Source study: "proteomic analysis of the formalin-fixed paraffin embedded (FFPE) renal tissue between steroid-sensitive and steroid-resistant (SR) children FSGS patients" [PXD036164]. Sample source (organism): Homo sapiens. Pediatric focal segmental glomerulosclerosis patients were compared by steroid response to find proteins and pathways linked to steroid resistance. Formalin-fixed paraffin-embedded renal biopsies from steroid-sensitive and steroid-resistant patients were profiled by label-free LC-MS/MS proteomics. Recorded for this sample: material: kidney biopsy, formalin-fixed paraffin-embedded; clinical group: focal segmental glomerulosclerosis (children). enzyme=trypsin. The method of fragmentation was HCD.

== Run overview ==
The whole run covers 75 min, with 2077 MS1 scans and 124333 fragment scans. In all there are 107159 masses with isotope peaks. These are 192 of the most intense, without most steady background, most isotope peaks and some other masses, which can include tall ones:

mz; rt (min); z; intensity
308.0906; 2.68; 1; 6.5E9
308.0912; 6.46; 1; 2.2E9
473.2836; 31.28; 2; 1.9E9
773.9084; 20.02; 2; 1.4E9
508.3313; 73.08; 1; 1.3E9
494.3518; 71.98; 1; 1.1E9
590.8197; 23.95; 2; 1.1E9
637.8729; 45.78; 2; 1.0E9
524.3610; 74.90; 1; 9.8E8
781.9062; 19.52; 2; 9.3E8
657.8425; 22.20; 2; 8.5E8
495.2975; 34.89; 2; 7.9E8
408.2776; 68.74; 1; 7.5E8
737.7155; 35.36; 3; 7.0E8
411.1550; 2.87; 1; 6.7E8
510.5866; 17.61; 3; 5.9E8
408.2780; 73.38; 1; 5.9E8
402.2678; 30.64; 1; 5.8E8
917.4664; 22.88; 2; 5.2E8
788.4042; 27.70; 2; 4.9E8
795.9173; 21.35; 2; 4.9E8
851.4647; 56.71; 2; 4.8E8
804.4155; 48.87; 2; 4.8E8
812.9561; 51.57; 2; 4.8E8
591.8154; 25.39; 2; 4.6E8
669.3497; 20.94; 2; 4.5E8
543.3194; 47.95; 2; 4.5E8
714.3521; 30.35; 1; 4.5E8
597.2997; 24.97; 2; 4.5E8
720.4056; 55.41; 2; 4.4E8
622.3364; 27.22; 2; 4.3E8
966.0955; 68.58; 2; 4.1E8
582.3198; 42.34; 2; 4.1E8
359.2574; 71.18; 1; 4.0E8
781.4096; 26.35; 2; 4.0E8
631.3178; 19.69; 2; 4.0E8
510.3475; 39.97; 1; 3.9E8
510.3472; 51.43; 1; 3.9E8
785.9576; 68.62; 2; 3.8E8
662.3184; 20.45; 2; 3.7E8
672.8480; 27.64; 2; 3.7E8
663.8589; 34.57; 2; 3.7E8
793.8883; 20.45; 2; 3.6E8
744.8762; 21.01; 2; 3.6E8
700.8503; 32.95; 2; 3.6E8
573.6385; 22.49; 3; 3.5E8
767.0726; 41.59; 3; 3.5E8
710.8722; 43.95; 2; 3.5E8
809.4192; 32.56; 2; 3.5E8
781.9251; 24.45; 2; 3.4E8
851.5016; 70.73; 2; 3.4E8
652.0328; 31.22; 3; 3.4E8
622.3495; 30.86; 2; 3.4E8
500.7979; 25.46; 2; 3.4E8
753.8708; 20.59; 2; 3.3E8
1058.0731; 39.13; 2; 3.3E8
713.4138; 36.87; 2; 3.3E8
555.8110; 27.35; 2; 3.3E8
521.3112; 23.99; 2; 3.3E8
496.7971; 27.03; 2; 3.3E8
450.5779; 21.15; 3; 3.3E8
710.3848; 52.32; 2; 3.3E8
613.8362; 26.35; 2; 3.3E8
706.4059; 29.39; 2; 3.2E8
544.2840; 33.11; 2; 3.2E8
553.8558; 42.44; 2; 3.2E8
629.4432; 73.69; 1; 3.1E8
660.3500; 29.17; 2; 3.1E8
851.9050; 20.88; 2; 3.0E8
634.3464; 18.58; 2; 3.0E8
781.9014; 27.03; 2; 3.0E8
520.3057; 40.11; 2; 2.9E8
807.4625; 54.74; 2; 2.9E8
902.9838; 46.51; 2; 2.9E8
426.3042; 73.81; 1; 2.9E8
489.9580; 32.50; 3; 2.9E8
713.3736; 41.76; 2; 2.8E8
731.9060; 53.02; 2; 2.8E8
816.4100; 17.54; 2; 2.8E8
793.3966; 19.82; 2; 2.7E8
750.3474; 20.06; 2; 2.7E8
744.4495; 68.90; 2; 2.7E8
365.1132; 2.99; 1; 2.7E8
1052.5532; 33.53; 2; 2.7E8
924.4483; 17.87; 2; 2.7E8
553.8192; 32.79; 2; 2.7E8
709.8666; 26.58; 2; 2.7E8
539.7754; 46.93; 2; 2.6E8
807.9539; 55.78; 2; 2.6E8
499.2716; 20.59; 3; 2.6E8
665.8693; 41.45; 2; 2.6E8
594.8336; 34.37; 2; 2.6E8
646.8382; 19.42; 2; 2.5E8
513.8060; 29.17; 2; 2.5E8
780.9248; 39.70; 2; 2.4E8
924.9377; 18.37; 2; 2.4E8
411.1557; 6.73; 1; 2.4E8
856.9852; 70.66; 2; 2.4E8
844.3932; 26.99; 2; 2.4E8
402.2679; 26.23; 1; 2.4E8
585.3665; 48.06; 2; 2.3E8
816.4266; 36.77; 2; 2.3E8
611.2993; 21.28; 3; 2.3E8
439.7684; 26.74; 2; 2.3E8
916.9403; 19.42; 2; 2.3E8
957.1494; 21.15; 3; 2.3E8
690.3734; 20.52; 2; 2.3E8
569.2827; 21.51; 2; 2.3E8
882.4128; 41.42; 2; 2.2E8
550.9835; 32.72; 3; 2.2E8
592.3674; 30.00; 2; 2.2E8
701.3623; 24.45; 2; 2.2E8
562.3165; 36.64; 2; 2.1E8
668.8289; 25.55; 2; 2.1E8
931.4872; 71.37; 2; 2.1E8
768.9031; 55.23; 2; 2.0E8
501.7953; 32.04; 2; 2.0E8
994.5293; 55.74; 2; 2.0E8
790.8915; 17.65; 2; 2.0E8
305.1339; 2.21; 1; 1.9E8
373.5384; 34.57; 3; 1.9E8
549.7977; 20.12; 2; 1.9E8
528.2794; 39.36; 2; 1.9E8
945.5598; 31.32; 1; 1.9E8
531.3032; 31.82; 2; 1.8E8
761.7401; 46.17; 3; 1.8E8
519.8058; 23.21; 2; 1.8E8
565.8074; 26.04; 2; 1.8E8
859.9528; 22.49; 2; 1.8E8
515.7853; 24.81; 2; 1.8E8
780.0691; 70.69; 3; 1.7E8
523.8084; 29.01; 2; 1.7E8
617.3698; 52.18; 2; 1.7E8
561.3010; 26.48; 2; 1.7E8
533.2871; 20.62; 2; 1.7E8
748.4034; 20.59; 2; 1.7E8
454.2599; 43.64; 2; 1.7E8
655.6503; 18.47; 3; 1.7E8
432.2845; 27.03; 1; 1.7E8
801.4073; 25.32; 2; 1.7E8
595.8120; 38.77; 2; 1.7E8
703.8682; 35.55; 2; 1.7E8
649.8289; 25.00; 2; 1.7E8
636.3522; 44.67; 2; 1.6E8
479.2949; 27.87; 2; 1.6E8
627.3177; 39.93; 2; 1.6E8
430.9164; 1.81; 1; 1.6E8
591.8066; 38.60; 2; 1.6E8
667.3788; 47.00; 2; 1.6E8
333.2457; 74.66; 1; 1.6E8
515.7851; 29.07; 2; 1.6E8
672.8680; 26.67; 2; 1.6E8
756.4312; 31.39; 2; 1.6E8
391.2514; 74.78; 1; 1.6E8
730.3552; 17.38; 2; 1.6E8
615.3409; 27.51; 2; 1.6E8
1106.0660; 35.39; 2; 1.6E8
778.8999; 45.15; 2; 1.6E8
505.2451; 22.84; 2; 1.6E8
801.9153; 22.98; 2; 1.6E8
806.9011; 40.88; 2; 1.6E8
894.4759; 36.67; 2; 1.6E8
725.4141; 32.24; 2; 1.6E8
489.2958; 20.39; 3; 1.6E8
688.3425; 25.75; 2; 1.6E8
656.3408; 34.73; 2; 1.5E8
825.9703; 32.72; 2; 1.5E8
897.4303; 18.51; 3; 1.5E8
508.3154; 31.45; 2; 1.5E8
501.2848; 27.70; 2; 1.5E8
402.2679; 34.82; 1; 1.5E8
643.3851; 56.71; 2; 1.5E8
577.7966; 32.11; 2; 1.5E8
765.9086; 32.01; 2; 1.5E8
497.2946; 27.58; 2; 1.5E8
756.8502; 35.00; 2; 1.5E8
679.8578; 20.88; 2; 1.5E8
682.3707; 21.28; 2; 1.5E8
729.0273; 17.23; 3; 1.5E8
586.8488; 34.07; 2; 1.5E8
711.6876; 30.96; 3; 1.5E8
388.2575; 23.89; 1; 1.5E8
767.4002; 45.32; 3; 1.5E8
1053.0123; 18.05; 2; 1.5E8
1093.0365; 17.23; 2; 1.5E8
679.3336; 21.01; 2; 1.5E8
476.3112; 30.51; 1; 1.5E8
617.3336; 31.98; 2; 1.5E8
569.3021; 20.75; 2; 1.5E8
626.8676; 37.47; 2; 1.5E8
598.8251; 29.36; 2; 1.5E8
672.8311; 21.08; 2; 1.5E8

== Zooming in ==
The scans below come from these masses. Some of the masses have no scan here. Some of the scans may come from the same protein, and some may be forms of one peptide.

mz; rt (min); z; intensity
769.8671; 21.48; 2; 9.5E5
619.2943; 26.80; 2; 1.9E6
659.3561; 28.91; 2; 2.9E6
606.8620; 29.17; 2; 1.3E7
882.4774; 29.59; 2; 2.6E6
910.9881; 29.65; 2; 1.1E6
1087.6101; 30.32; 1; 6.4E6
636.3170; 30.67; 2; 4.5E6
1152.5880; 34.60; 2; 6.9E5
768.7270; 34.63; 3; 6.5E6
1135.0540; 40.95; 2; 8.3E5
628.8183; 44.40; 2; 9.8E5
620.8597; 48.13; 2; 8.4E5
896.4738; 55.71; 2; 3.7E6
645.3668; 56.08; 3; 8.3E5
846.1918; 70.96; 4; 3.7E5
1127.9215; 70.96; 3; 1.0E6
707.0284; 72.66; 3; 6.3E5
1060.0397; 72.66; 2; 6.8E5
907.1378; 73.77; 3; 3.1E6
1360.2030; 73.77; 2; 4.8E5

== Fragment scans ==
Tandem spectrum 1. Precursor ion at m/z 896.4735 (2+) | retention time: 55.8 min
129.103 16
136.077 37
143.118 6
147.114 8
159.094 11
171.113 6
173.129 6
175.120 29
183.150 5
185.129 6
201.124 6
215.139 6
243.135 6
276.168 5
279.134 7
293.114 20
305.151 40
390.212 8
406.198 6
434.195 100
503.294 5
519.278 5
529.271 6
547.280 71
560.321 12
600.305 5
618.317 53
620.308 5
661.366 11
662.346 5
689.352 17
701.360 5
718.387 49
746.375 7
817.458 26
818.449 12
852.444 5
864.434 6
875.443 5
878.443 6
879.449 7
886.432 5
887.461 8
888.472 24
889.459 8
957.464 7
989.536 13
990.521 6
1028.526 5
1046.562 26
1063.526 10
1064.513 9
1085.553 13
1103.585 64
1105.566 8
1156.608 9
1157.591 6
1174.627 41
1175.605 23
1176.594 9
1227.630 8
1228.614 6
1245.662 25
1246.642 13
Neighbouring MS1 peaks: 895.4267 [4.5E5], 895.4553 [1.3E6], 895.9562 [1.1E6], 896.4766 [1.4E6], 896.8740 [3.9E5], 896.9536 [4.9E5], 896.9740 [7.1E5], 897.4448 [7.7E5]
What each peak is:
Y immonium: 136.077
internal-AV-CO: 143.118
internal-AV: 171.113
y(1)+: 175.120
internal-LA: 185.129
internal-EL-CO: 215.139
internal-EL: 243.135
y(2)+: 276.168
internal-YE: 293.114
b(2)+: 305.151
y(3)+: 390.212
a(3)+: 406.198
b(3)+: 434.195
y(4)+: 503.294
b(4)-H2O+: 529.271
b(4)+: 547.280
y(5)+: 560.321
b(5)-H2O+: 600.305
b(5)+: 618.317
y(6)+: 661.366
b(6)+: 689.352
y(7)-NH3+: 701.360
y(7)+: 718.387
b(7)+: 746.375
y(8)+: 817.458
b(9)-H2O+: 886.432
p-H2O++: 887.461
b(10)-H2O+: 957.464
y(10)+: 989.536
y(11)+: 1046.562
y(12)+: 1103.585
y(13)-H2O+: 1156.608
y(13)-NH3+: 1157.591
y(13)+: 1174.627
y(14)+: 1245.662
Best hit: [Formyl]-IYELAAGGTAVGTGLNTR, probability 85%
Protein: Fumarate hydratase, mitochondrial (FH, P07954)

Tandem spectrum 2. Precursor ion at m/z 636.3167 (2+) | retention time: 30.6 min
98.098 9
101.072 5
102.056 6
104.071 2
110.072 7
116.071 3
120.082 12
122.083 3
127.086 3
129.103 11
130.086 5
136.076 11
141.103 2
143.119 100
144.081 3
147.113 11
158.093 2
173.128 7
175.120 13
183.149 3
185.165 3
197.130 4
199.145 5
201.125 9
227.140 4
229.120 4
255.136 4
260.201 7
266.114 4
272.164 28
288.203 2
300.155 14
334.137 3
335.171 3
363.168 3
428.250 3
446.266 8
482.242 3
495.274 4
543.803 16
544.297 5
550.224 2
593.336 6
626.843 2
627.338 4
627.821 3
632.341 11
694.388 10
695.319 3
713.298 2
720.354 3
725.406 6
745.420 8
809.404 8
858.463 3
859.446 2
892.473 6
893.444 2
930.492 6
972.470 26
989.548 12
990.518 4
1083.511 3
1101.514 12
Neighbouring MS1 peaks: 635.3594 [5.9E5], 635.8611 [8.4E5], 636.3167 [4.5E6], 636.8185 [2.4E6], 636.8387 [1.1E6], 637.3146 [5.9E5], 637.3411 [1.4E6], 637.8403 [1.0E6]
What each peak is:
E immonium: 102.056
F immonium: 120.082
y(1)-H2O+: 129.103
y(1)-NH3+: 130.086
Y immonium: 136.076
a(1)+: 143.119
y(1)+: 147.113
y(2)+: 260.201
a(2)+: 272.164
b(2)+: 300.155
y(4)-H2O+: 428.250
y(4)+: 446.266
y(5)+: 593.336
y(6)+: 694.388
y(7)+: 809.404
y(8)+: 972.470
y(9)-H2O+: 1083.511
y(9)+: 1101.514
Best hit: [Carbamidomethyl]-IEYDTFGELK, probability 85%
Protein: Fumarate hydratase, mitochondrial (FH, P07954)

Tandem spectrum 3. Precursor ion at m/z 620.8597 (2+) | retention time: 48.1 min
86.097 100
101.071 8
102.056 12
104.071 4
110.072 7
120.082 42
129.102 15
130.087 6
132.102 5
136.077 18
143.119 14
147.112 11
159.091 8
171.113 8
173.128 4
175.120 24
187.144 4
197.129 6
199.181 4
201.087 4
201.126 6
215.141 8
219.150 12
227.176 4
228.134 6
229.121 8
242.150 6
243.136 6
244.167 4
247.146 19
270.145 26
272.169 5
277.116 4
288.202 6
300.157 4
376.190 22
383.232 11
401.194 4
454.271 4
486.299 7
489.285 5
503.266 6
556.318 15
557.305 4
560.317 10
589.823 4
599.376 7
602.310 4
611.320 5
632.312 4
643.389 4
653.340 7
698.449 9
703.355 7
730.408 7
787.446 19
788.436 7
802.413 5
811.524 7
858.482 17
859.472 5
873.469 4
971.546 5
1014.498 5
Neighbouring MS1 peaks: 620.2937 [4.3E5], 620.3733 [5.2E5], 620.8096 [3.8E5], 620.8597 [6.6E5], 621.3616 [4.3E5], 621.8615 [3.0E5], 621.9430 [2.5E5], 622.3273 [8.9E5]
What each peak is:
L/I immonium: 86.097
Q immonium: 101.071
y(1)+: 175.120
internal-GGI: 228.134
a(2)+: 242.150
b(2)+: 270.145
b(3)+: 383.232
b(4)+: 454.271
y(5)+: 489.285
y(6)+: 560.317
y(9)+: 787.446
y(10)+: 858.482
Best hit: [Formyl]-QLLAGGIAGAVSR, probability 90%
Protein: Mitochondrial adenyl nucleotide antiporter SLC25A24 (SLC25A24, Q6NUK1)

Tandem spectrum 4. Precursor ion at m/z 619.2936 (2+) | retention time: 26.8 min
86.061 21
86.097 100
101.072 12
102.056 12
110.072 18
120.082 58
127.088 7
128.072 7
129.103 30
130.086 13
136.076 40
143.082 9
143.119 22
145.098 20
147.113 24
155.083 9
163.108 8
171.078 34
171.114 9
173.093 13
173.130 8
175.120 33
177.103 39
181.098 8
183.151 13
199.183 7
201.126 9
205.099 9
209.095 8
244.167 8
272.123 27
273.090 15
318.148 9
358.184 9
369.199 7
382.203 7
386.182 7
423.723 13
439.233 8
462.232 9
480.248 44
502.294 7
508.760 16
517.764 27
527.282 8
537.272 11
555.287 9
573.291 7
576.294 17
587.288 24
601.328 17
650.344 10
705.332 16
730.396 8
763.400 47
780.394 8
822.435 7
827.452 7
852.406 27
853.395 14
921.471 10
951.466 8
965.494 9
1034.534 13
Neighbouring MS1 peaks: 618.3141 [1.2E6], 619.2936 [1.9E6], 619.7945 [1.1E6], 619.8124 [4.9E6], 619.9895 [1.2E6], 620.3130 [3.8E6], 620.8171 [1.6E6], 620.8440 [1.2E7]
What each peak is:
L/I immonium: 86.097
E immonium: 102.056
H immonium: 110.072
F immonium: 120.082
Y immonium: 136.076
y(1)+: 175.120
b(2)-CH4SO+: 209.095
b(2)+: 273.090
a(3)+: 358.184
b(3)+: 386.182
y(3)+: 439.233
y(4)+: 576.294
p-CH4SO++: 587.288
y(5)+: 705.332
y(6)+: 852.406
y(7)+: 965.494
Best hit: [Formyl]-M[Oxidation]PLFEHYTR, probability 30%; [Formyl]-MP[Oxidation]LFEHYTR, probability 25%
Too few site-determining ions to place the modification firmly.
Protein: Cytosol aminopeptidase (LAP3, P28838), if the peptide is right

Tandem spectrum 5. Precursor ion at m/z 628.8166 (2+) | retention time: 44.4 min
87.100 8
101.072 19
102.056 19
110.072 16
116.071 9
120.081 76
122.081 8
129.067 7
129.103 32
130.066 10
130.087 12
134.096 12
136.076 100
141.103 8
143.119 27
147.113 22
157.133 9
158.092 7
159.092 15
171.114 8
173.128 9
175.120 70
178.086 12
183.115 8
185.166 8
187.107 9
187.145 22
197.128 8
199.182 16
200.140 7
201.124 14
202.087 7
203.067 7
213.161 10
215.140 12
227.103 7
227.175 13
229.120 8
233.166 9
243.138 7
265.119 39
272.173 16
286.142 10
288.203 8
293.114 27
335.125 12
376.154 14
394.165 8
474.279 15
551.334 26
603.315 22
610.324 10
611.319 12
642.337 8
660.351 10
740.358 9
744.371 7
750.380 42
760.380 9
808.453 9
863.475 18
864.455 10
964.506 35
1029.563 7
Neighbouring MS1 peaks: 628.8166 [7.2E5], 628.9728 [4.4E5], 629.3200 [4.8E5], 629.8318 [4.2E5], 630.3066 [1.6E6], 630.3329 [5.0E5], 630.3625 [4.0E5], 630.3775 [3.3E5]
What each peak is:
E immonium: 102.056
F immonium: 120.081
Y immonium: 136.076
y(1)-NH3+: 158.092
y(1)+: 175.120
internal-TL-CO: 187.145
internal-TL-H2O: 197.128
internal-LD-CO: 201.124
internal-TL: 215.140
internal-LD: 229.120
a(2)+: 265.119
b(2)+: 293.114
b(3)-H2O+: 376.154
b(3)+: 394.165
y(5)+: 603.315
y(6)+: 750.380
y(7)+: 863.475
y(8)+: 964.506
Best hit: YETLFQ[Deamidated]ALDR, probability 95%
Protein: Mitochondrial adenyl nucleotide antiporter SLC25A24 (SLC25A24, Q6NUK1)

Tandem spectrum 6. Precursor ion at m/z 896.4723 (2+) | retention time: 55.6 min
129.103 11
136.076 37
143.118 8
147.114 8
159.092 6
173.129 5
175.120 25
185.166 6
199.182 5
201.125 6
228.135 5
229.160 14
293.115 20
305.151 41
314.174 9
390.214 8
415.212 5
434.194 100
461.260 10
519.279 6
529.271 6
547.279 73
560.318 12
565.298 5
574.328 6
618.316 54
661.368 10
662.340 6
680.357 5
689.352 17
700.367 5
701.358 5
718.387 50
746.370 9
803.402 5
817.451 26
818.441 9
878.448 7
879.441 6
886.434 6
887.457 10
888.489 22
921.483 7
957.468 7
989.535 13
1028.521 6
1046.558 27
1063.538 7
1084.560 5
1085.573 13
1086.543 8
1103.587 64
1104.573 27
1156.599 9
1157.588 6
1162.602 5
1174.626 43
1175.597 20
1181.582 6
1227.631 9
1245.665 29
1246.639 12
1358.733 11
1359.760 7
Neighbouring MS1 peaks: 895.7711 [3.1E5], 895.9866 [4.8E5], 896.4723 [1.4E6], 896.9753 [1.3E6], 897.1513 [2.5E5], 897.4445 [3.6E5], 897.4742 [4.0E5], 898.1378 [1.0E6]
The same precursor as scan 1 and at about the same time. The peaks in common include scan 1's y(6)+, y(7)+, y(8)+, y(10)+, y(11)+, y(12)+, y(13)+ and y(14)+.
What each peak is:
Y immonium: 136.076
y(1)+: 175.120
internal-LN: 228.135
internal-YE: 293.115
b(2)+: 305.151
internal-ELA: 314.174
y(3)+: 390.214
b(3)+: 434.194
b(4)-H2O+: 529.271
b(4)+: 547.279
y(5)+: 560.318
b(5)+: 618.316
y(6)+: 661.368
b(6)+: 689.352
y(7)-H2O+: 700.367
y(7)-NH3+: 701.358
y(7)+: 718.387
b(7)+: 746.370
b(8)+: 803.402
y(8)+: 817.451
b(9)-H2O+: 886.434
p-H2O++: 887.457
y(9)+: 888.489
b(10)-H2O+: 957.468
y(10)+: 989.535
y(11)+: 1046.558
y(12)-H2O+: 1085.573
y(12)-NH3+: 1086.543
y(12)+: 1103.587
y(13)-H2O+: 1156.599
y(13)-NH3+: 1157.588
y(13)+: 1174.626
y(14)-H2O+: 1227.631
y(14)+: 1245.665
y(15)+: 1358.733
Best hit: [Formyl]-IYELAAGGTAVGTGLNTR, probability 90%
Protein: Fumarate hydratase, mitochondrial (FH, P07954)

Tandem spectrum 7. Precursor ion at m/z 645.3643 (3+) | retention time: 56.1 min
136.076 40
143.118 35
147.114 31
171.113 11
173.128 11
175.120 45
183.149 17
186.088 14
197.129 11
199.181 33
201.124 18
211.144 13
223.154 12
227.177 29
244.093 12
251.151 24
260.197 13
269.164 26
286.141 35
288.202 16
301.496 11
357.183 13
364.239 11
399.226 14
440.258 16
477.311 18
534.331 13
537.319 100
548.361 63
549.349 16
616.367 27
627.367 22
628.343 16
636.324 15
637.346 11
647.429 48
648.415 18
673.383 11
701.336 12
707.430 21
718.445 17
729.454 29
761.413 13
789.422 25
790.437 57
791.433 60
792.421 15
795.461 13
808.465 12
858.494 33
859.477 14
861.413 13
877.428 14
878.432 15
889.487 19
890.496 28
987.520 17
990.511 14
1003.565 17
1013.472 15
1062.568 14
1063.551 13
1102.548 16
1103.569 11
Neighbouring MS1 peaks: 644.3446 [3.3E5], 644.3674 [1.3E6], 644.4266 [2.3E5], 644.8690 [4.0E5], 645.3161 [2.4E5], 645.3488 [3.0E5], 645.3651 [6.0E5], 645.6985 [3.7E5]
What each peak is:
y(1)+: 147.114
a(2)+: 223.154
b(2)+: 251.151
y(2)+: 260.197
b(3)+: 364.239
b(4)+: 477.311
b(5)+: 548.361
y(5)+: 616.367
b(6)+: 647.429
y(6)+: 729.454
y(7)+: 858.494
y(16)-NH3++: 890.496
y(8)+: 987.520
y(9)+: 1102.548
Best hit: HILLAVANDEELN[Deamidated]QLLK, probability 55%; HILLAVANDEELNQ[Deamidated]LLK, probability 45%
Too few site-determining ions to place the modification firmly.
Protein: Core histone macro-H2A.1 (MACROH2A1, O75367) (or a close relative)

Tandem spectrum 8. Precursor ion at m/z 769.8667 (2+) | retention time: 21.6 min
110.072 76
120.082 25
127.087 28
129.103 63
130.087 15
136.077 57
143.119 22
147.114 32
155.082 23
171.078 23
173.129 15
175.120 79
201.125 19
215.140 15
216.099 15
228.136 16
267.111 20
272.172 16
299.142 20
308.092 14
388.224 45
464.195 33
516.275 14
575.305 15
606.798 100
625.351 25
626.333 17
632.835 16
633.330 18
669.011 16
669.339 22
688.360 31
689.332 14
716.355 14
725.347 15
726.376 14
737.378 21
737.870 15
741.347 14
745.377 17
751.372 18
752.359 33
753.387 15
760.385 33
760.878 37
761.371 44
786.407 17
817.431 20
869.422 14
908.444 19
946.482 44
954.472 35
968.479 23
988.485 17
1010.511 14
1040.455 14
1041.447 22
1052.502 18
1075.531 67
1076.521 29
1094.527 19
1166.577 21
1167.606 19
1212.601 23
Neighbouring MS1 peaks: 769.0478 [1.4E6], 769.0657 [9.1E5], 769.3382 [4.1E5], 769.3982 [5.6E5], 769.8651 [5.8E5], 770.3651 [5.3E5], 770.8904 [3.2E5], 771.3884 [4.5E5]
What each peak is:
H immonium: 110.072
Y immonium: 136.077
y(1)+: 175.120
a(2)+: 299.142
b(3)+: 464.195
y(5)+: 575.305
y(10)++: 606.798
y(7)+: 817.431
y(8)+: 946.482
y(9)+: 1075.531
y(10)+: 1212.601
Best hit: YYHEEELESALR, probability 99%
Protein: Carboxypeptidase D (CPD, O75976)

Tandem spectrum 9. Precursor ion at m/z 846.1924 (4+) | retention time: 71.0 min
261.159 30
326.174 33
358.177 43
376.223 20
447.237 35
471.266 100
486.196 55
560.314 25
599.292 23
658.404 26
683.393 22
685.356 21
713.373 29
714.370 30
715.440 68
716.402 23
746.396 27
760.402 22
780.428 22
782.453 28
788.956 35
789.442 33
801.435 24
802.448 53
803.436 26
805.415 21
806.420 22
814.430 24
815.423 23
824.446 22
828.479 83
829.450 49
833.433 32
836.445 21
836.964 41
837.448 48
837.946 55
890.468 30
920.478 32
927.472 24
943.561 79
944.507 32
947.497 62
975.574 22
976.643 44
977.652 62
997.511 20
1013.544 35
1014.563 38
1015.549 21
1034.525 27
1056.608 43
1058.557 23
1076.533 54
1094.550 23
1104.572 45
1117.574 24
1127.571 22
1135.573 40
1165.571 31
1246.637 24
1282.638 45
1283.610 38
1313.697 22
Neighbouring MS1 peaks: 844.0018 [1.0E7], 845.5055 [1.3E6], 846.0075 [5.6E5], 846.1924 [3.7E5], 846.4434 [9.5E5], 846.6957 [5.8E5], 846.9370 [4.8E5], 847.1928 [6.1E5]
What each peak is:
y(2)+: 261.159
y(3)+: 447.237
y(4)+: 560.314
y(5)+: 746.396
y(6)-H2O+: 815.423
y(6)+: 833.433
y(7)+: 920.478
y(8)+: 1034.525
y(9)-H2O+: 1117.574
y(9)+: 1135.573
y(10)+: 1282.638
Best hit: VILNAATLTGAM[Oxidation]DVALGSGATGVFTNSSWLWNK, probability 90%
Protein: Cytosol aminopeptidase (LAP3, P28838)

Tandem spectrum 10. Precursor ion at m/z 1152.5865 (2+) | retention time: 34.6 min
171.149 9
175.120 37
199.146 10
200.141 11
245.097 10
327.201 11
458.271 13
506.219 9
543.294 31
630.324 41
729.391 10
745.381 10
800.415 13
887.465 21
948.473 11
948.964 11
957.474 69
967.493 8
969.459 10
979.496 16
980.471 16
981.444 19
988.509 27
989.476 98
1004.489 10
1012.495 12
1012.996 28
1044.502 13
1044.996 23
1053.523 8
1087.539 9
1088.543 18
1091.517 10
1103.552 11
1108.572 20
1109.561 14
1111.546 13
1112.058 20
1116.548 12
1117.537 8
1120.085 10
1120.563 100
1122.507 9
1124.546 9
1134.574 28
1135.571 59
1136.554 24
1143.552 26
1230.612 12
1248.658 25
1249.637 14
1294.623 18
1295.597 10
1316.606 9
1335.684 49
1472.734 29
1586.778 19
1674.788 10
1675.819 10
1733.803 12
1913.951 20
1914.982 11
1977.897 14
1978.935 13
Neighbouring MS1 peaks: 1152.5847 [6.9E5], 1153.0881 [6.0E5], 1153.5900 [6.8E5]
What each peak is:
a(2)+: 171.149
y(1)+: 175.120
b(2)+: 199.146
internal-PM[Oxidation]: 245.097
b(3)+: 327.201
y(5)+: 543.294
y(6)+: 630.324
y(7)+: 729.391
y(8)+: 800.415
y(9)+: 887.465
y(18)-CH4SO++: 957.474
b(8)+: 969.459
y(18)-H2O++: 980.471
y(10)+: 988.509
y(18)++: 989.476
y(19)-H2O++: 1044.502
y(19)-NH3++: 1044.996
y(19)++: 1053.523
y(11)+: 1135.571
p-H2O++: 1143.552
y(12)+: 1248.658
y(13)+: 1335.684
y(14)+: 1472.734
y(15)+: 1586.778
y(18)-CH4SO+: 1913.951
Best hit: VVQPM[Oxidation]FNHSIFTSAVSPAAER, probability 99%
Protein: Isoform 2 of Electrogenic sodium bicarbonate cotransporter 1 (SLC4A4, Q9Y6R1-2) (or a close relative)

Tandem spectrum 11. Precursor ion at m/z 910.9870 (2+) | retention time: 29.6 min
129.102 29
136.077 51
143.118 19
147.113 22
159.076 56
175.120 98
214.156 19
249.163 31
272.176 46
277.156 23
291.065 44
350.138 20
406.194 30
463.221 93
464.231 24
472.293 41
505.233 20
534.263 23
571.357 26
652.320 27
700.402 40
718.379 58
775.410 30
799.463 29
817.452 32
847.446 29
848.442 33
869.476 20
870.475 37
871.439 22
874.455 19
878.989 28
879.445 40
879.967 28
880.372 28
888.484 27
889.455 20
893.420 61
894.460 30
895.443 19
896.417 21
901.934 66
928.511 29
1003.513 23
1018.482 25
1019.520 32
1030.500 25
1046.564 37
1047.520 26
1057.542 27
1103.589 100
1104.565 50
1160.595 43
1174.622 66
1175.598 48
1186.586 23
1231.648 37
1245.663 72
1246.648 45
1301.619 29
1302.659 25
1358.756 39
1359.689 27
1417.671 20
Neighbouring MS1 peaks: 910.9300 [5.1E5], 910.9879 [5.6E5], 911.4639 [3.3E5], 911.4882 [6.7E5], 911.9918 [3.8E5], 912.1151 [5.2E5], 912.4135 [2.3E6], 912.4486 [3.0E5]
Against scan 1, the neutral mass is about 29.03 Da heavier. Recurring here: scan 1's y(1)+, y(8)+, y(11)+, y(13)+ and y(14)+. Shifted by that mass: scan 1's b(3)+ to 463.221, b(6)+ to 718.379, b(7)+ to 775.410.
What each peak is:
Y immonium: 136.077
y(1)+: 175.120
a(2)+: 249.163
b(2)+: 277.156
b(3)+: 463.221
b(6)+: 718.379
b(7)+: 775.410
y(8)+: 817.452
y(9)-H2O+: 870.475
y(9)+: 888.484
y(11)+: 1046.564
b(11)+: 1103.589
b(12)+: 1160.595
y(13)+: 1174.622
y(14)+: 1245.663
y(15)+: 1358.756
Best hit: IYE[Carbamidomethyl]LAAGGTAVGTGLNTR, probability 80%; [Carbamidomethyl]-IYELAAGGTAVGTGLNTR, probability 10%
Too few site-determining ions to place the modification firmly.
Protein: Fumarate hydratase, mitochondrial (FH, P07954)

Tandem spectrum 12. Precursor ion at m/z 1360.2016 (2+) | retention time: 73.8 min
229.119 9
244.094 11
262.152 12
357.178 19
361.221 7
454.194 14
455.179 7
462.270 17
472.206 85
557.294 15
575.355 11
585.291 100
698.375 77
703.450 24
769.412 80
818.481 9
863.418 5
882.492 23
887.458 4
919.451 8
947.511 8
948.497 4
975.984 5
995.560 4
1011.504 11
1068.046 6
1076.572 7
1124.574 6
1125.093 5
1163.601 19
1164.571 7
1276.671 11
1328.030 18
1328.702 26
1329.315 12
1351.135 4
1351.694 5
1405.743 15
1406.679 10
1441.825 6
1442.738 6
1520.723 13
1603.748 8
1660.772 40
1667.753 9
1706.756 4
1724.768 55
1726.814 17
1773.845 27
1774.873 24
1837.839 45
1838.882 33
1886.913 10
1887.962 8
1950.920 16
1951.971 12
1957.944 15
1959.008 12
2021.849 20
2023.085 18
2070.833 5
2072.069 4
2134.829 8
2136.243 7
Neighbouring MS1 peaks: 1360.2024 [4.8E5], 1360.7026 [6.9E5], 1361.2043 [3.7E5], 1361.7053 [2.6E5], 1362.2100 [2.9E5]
What each peak is:
b(2)+: 229.119
internal-QD: 244.094
y(2)+: 262.152
b(3)+: 357.178
y(3)+: 361.221
b(4)-H2O+: 454.194
b(4)-NH3+: 455.179
y(4)+: 462.270
b(4)+: 472.206
a(5)+: 557.294
y(5)+: 575.355
b(5)+: 585.291
b(6)+: 698.375
y(6)+: 703.450
b(7)+: 769.412
y(7)+: 818.481
b(8)+: 882.492
y(16)++: 919.451
y(8)+: 947.511
y(17)++: 975.984
b(9)+: 995.560
y(18)++: 1011.504
y(19)++: 1068.046
y(9)+: 1076.572
y(20)++: 1124.574
y(10)+: 1163.601
y(11)+: 1276.671
p-NH3++: 1351.694
y(12)+: 1405.743
y(13)+: 1520.723
y(14)+: 1667.753
y(15)-H2O+: 1706.756
y(15)+: 1724.768
Best hit: [Formyl]-SLQDIIAILGM[Oxidation]DELSEEDKLTVSR, probability 90%
Protein: ATP synthase F(1) complex subunit beta, mitochondrial (ATP5F1B, P06576)

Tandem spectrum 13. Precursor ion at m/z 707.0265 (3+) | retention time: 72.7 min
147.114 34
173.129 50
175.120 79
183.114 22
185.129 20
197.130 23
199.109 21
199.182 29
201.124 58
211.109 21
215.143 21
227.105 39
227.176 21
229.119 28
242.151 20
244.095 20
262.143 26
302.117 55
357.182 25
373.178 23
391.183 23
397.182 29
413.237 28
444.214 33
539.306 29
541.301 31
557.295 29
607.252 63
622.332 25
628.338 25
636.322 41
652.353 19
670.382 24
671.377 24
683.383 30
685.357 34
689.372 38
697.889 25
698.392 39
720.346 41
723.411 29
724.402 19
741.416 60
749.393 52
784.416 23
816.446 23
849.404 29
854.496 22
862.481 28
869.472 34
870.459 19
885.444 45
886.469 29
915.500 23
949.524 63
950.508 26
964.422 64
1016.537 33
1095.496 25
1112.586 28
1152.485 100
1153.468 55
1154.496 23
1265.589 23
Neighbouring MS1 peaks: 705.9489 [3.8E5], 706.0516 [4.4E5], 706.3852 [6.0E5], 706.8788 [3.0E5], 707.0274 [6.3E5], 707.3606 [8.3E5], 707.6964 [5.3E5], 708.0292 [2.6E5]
What each peak is:
y(1)+: 147.114
a(2)+: 173.129
b(2)-H2O+: 183.114
b(2)+: 201.124
y(2)+: 262.143
y(3)-H2O+: 373.178
y(3)+: 391.183
b(4)+: 444.214
b(5)+: 557.295
y(5)+: 607.252
b(6)+: 670.382
y(6)+: 720.346
b(7)-H2O+: 723.411
b(7)-NH3+: 724.402
b(7)+: 741.416
b(8)+: 854.496
y(8)+: 964.422
y(10)+: 1152.485
Best hit: SLQDIIAILGMDELSEEDK, probability 99%
Protein: ATP synthase F(1) complex subunit beta, mitochondrial (ATP5F1B, P06576)

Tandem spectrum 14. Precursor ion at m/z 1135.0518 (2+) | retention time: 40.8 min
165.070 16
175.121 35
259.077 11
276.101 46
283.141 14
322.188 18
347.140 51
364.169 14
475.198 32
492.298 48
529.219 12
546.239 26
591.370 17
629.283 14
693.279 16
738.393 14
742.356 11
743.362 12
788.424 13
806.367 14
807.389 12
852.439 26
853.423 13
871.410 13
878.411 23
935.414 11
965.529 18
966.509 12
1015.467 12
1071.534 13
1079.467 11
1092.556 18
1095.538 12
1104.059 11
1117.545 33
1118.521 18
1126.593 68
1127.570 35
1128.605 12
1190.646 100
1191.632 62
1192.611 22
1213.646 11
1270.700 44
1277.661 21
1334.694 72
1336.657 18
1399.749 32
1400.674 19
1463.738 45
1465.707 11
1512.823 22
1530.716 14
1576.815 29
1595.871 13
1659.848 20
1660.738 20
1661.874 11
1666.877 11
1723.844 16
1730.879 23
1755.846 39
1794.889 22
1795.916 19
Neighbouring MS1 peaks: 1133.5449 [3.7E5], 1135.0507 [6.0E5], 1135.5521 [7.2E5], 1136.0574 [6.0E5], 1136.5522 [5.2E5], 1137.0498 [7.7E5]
What each peak is:
y(1)+: 175.121
y(2)+: 322.188
y(4)+: 492.298
y(5)+: 591.370
b(6)+: 693.279
y(6)+: 738.393
b(7)+: 806.367
y(7)+: 852.439
b(8)+: 935.414
y(8)+: 965.529
b(10)+: 1079.467
y(10)+: 1190.646
y(12)-CH4SO+: 1270.700
y(11)+: 1277.661
y(12)+: 1334.694
y(13)-CH4SO+: 1399.749
y(13)+: 1463.738
y(14)-CH4SO+: 1512.823
y(14)+: 1576.815
b(15)-H2O+: 1660.738
Best hit: MQAQAM[Dioxidation]LEGSPQLNM[Oxidation]VGLFR, probability 85%
Protein: Mitochondrial adenyl nucleotide antiporter SLC25A24 (SLC25A24, Q6NUK1)

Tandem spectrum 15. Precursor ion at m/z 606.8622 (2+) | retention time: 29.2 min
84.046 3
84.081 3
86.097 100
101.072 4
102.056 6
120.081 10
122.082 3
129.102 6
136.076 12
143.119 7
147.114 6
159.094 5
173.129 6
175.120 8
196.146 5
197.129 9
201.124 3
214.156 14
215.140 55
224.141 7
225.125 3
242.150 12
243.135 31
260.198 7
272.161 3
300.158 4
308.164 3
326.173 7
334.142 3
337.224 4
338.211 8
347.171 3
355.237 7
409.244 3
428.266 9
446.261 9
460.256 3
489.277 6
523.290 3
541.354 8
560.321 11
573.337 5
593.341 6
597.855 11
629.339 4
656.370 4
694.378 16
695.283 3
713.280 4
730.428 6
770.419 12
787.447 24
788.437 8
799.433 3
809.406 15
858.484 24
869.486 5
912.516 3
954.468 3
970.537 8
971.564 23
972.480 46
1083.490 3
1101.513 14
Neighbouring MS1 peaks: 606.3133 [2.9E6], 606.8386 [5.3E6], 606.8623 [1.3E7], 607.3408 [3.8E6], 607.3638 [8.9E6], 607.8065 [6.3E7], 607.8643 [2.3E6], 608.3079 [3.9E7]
Relative to scan 3, this peptide measures about 27.99 Da lighter. The peaks in common include that scan's y(1)+, y(5)+, y(6)+, y(9)+ and y(10)+. Moved by the same mass: that scan's b(2)+ to 242.150, b(3)+ to 355.237.
What each peak is:
Q-NH3 immonium: 84.046
L/I immonium: 86.097
a(1)+: 101.072
y(1)+: 175.120
a(2)+: 214.156
b(2)-H2O+: 224.141
b(2)-NH3+: 225.125
b(2)+: 242.150
b(3)-H2O+: 337.224
b(3)-NH3+: 338.211
b(3)+: 355.237
b(4)-NH3+: 409.244
y(5)+: 489.277
b(6)-NH3+: 523.290
y(6)+: 560.321
p-H2O++: 597.855
y(7)-NH3+: 656.370
y(8)+: 730.428
y(9)-NH3+: 770.419
y(9)+: 787.447
y(10)+: 858.484
y(11)+: 971.564
Best hit: QLLAGGIAGAVSR, probability 99%
Protein: Mitochondrial adenyl nucleotide antiporter SLC25A24 (SLC25A24, Q6NUK1)
Likely interfering peptide: IEYDTFGELK, 2+, precursor 607.81. Ions: y(1)+ 147.114, b(2)+ 243.135, y(2)+ 260.198, y(4)+ 446.261, y(6)+ 694.378, y(7)+ 809.406, y(9)+ 1101.513

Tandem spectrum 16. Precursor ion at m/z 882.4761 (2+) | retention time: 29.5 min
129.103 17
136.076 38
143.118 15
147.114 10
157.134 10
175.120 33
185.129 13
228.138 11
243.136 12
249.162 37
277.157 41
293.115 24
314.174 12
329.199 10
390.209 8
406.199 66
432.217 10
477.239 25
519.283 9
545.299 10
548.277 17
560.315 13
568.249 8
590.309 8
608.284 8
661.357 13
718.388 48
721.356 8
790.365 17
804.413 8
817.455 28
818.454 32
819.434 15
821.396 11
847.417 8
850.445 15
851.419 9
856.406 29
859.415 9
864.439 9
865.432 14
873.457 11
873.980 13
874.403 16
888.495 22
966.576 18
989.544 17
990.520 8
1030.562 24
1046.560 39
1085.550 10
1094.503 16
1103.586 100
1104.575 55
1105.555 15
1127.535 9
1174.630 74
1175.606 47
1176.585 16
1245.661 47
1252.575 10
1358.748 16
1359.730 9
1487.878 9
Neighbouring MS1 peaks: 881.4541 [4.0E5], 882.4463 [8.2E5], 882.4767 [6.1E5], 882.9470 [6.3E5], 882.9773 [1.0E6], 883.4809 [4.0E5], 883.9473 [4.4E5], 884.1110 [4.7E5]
Against scan 6, this peptide measures about 27.99 Da lighter. Recurring here: scan 6's y(3)+, y(5)+, y(8)+, y(9)+, y(10)+, y(13)+, y(14)+ and y(15)+. Shifted by that mass: that scan's b(2)+ to 277.157, b(3)+ to 406.199, b(4)+ to 519.283, b(6)+ to 661.357, b(7)+ to 718.388.
What each peak is:
Y immonium: 136.076
internal-LA-CO: 157.134
y(1)+: 175.120
internal-LA: 185.129
internal-LN: 228.138
internal-EL: 243.136
a(2)+: 249.162
b(2)+: 277.157
internal-YE: 293.115
internal-ELA: 314.174
y(3)+: 390.209
b(3)+: 406.199
internal-YELA: 477.239
b(4)+: 519.283
y(5)+: 560.315
b(6)+: 661.357
b(7)+: 718.388
y(8)+: 817.455
p-H2O++: 873.457
y(9)+: 888.495
y(10)+: 989.544
b(11)+: 1046.560
b(12)-H2O+: 1085.550
b(12)+: 1103.586
y(13)+: 1174.630
y(14)+: 1245.661
y(15)+: 1358.748
Best hit: IYELAAGGTAVGTGLNTR, probability 99%
Protein: Fumarate hydratase, mitochondrial (FH, P07954)

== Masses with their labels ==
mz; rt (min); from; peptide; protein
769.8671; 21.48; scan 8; YYHEEELESALR; CPD
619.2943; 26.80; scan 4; [Formyl]-M[Oxidation]PLFEHYTR (only a guess); LAP3, if the peptide is right
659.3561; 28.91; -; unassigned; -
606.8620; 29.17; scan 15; QLLAGGIAGAVSR; SLC25A24
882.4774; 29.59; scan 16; IYELAAGGTAVGTGLNTR; FH
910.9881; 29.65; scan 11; IYE[Carbamidomethyl]LAAGGTAVGTGLNTR (site uncertain); FH
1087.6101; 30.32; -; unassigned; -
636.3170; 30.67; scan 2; [Carbamidomethyl]-IEYDTFGELK; FH
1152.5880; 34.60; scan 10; VVQPM[Oxidation]FNHSIFTSAVSPAAER; SLC4A4 (or a close relative)
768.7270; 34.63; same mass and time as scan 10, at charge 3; VVQPM[Oxidation]FNHSIFTSAVSPAAER; SLC4A4 (or a close relative)
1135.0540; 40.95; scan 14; MQAQAM[Dioxidation]LEGSPQLNM[Oxidation]VGLFR; SLC25A24
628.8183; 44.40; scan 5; YETLFQ[Deamidated]ALDR; SLC25A24
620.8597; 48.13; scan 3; [Formyl]-QLLAGGIAGAVSR; SLC25A24
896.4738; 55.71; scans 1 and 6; [Formyl]-IYELAAGGTAVGTGLNTR; FH
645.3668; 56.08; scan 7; HILLAVANDEELN[Deamidated]QLLK (site uncertain); MACROH2A1 (or a close relative)
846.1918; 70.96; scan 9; VILNAATLTGAM[Oxidation]DVALGSGATGVFTNSSWLWNK; LAP3
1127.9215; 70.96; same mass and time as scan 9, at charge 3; VILNAATLTGAM[Oxidation]DVALGSGATGVFTNSSWLWNK; LAP3
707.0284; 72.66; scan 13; SLQDIIAILGMDELSEEDK; ATP5F1B
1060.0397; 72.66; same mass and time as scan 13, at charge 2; SLQDIIAILGMDELSEEDK; ATP5F1B
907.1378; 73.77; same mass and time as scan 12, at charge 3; [Formyl]-SLQDIIAILGM[Oxidation]DELSEEDKLTVSR; ATP5F1B
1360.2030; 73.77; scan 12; [Formyl]-SLQDIIAILGM[Oxidation]DELSEEDKLTVSR; ATP5F1B

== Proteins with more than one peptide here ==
- Scans 1, 2, 6, 11 and 16: 2 peptides of Fumarate hydratase, mitochondrial (FH, P07954). These scans cover residues 52-61 and 269-286 of its 510 residues.
- Scans 3, 5, 14 and 15: 3 peptides of Mitochondrial adenyl nucleotide antiporter SLC25A24 (SLC25A24, Q6NUK1). These scans cover residues 24-33, 197-209 and 413-432 of its 477 residues.
- Scans 12 and 13: 2 peptides of ATP synthase F(1) complex subunit beta, mitochondrial (ATP5F1B, P06576). These scans cover residues 433-456 of its 529 residues.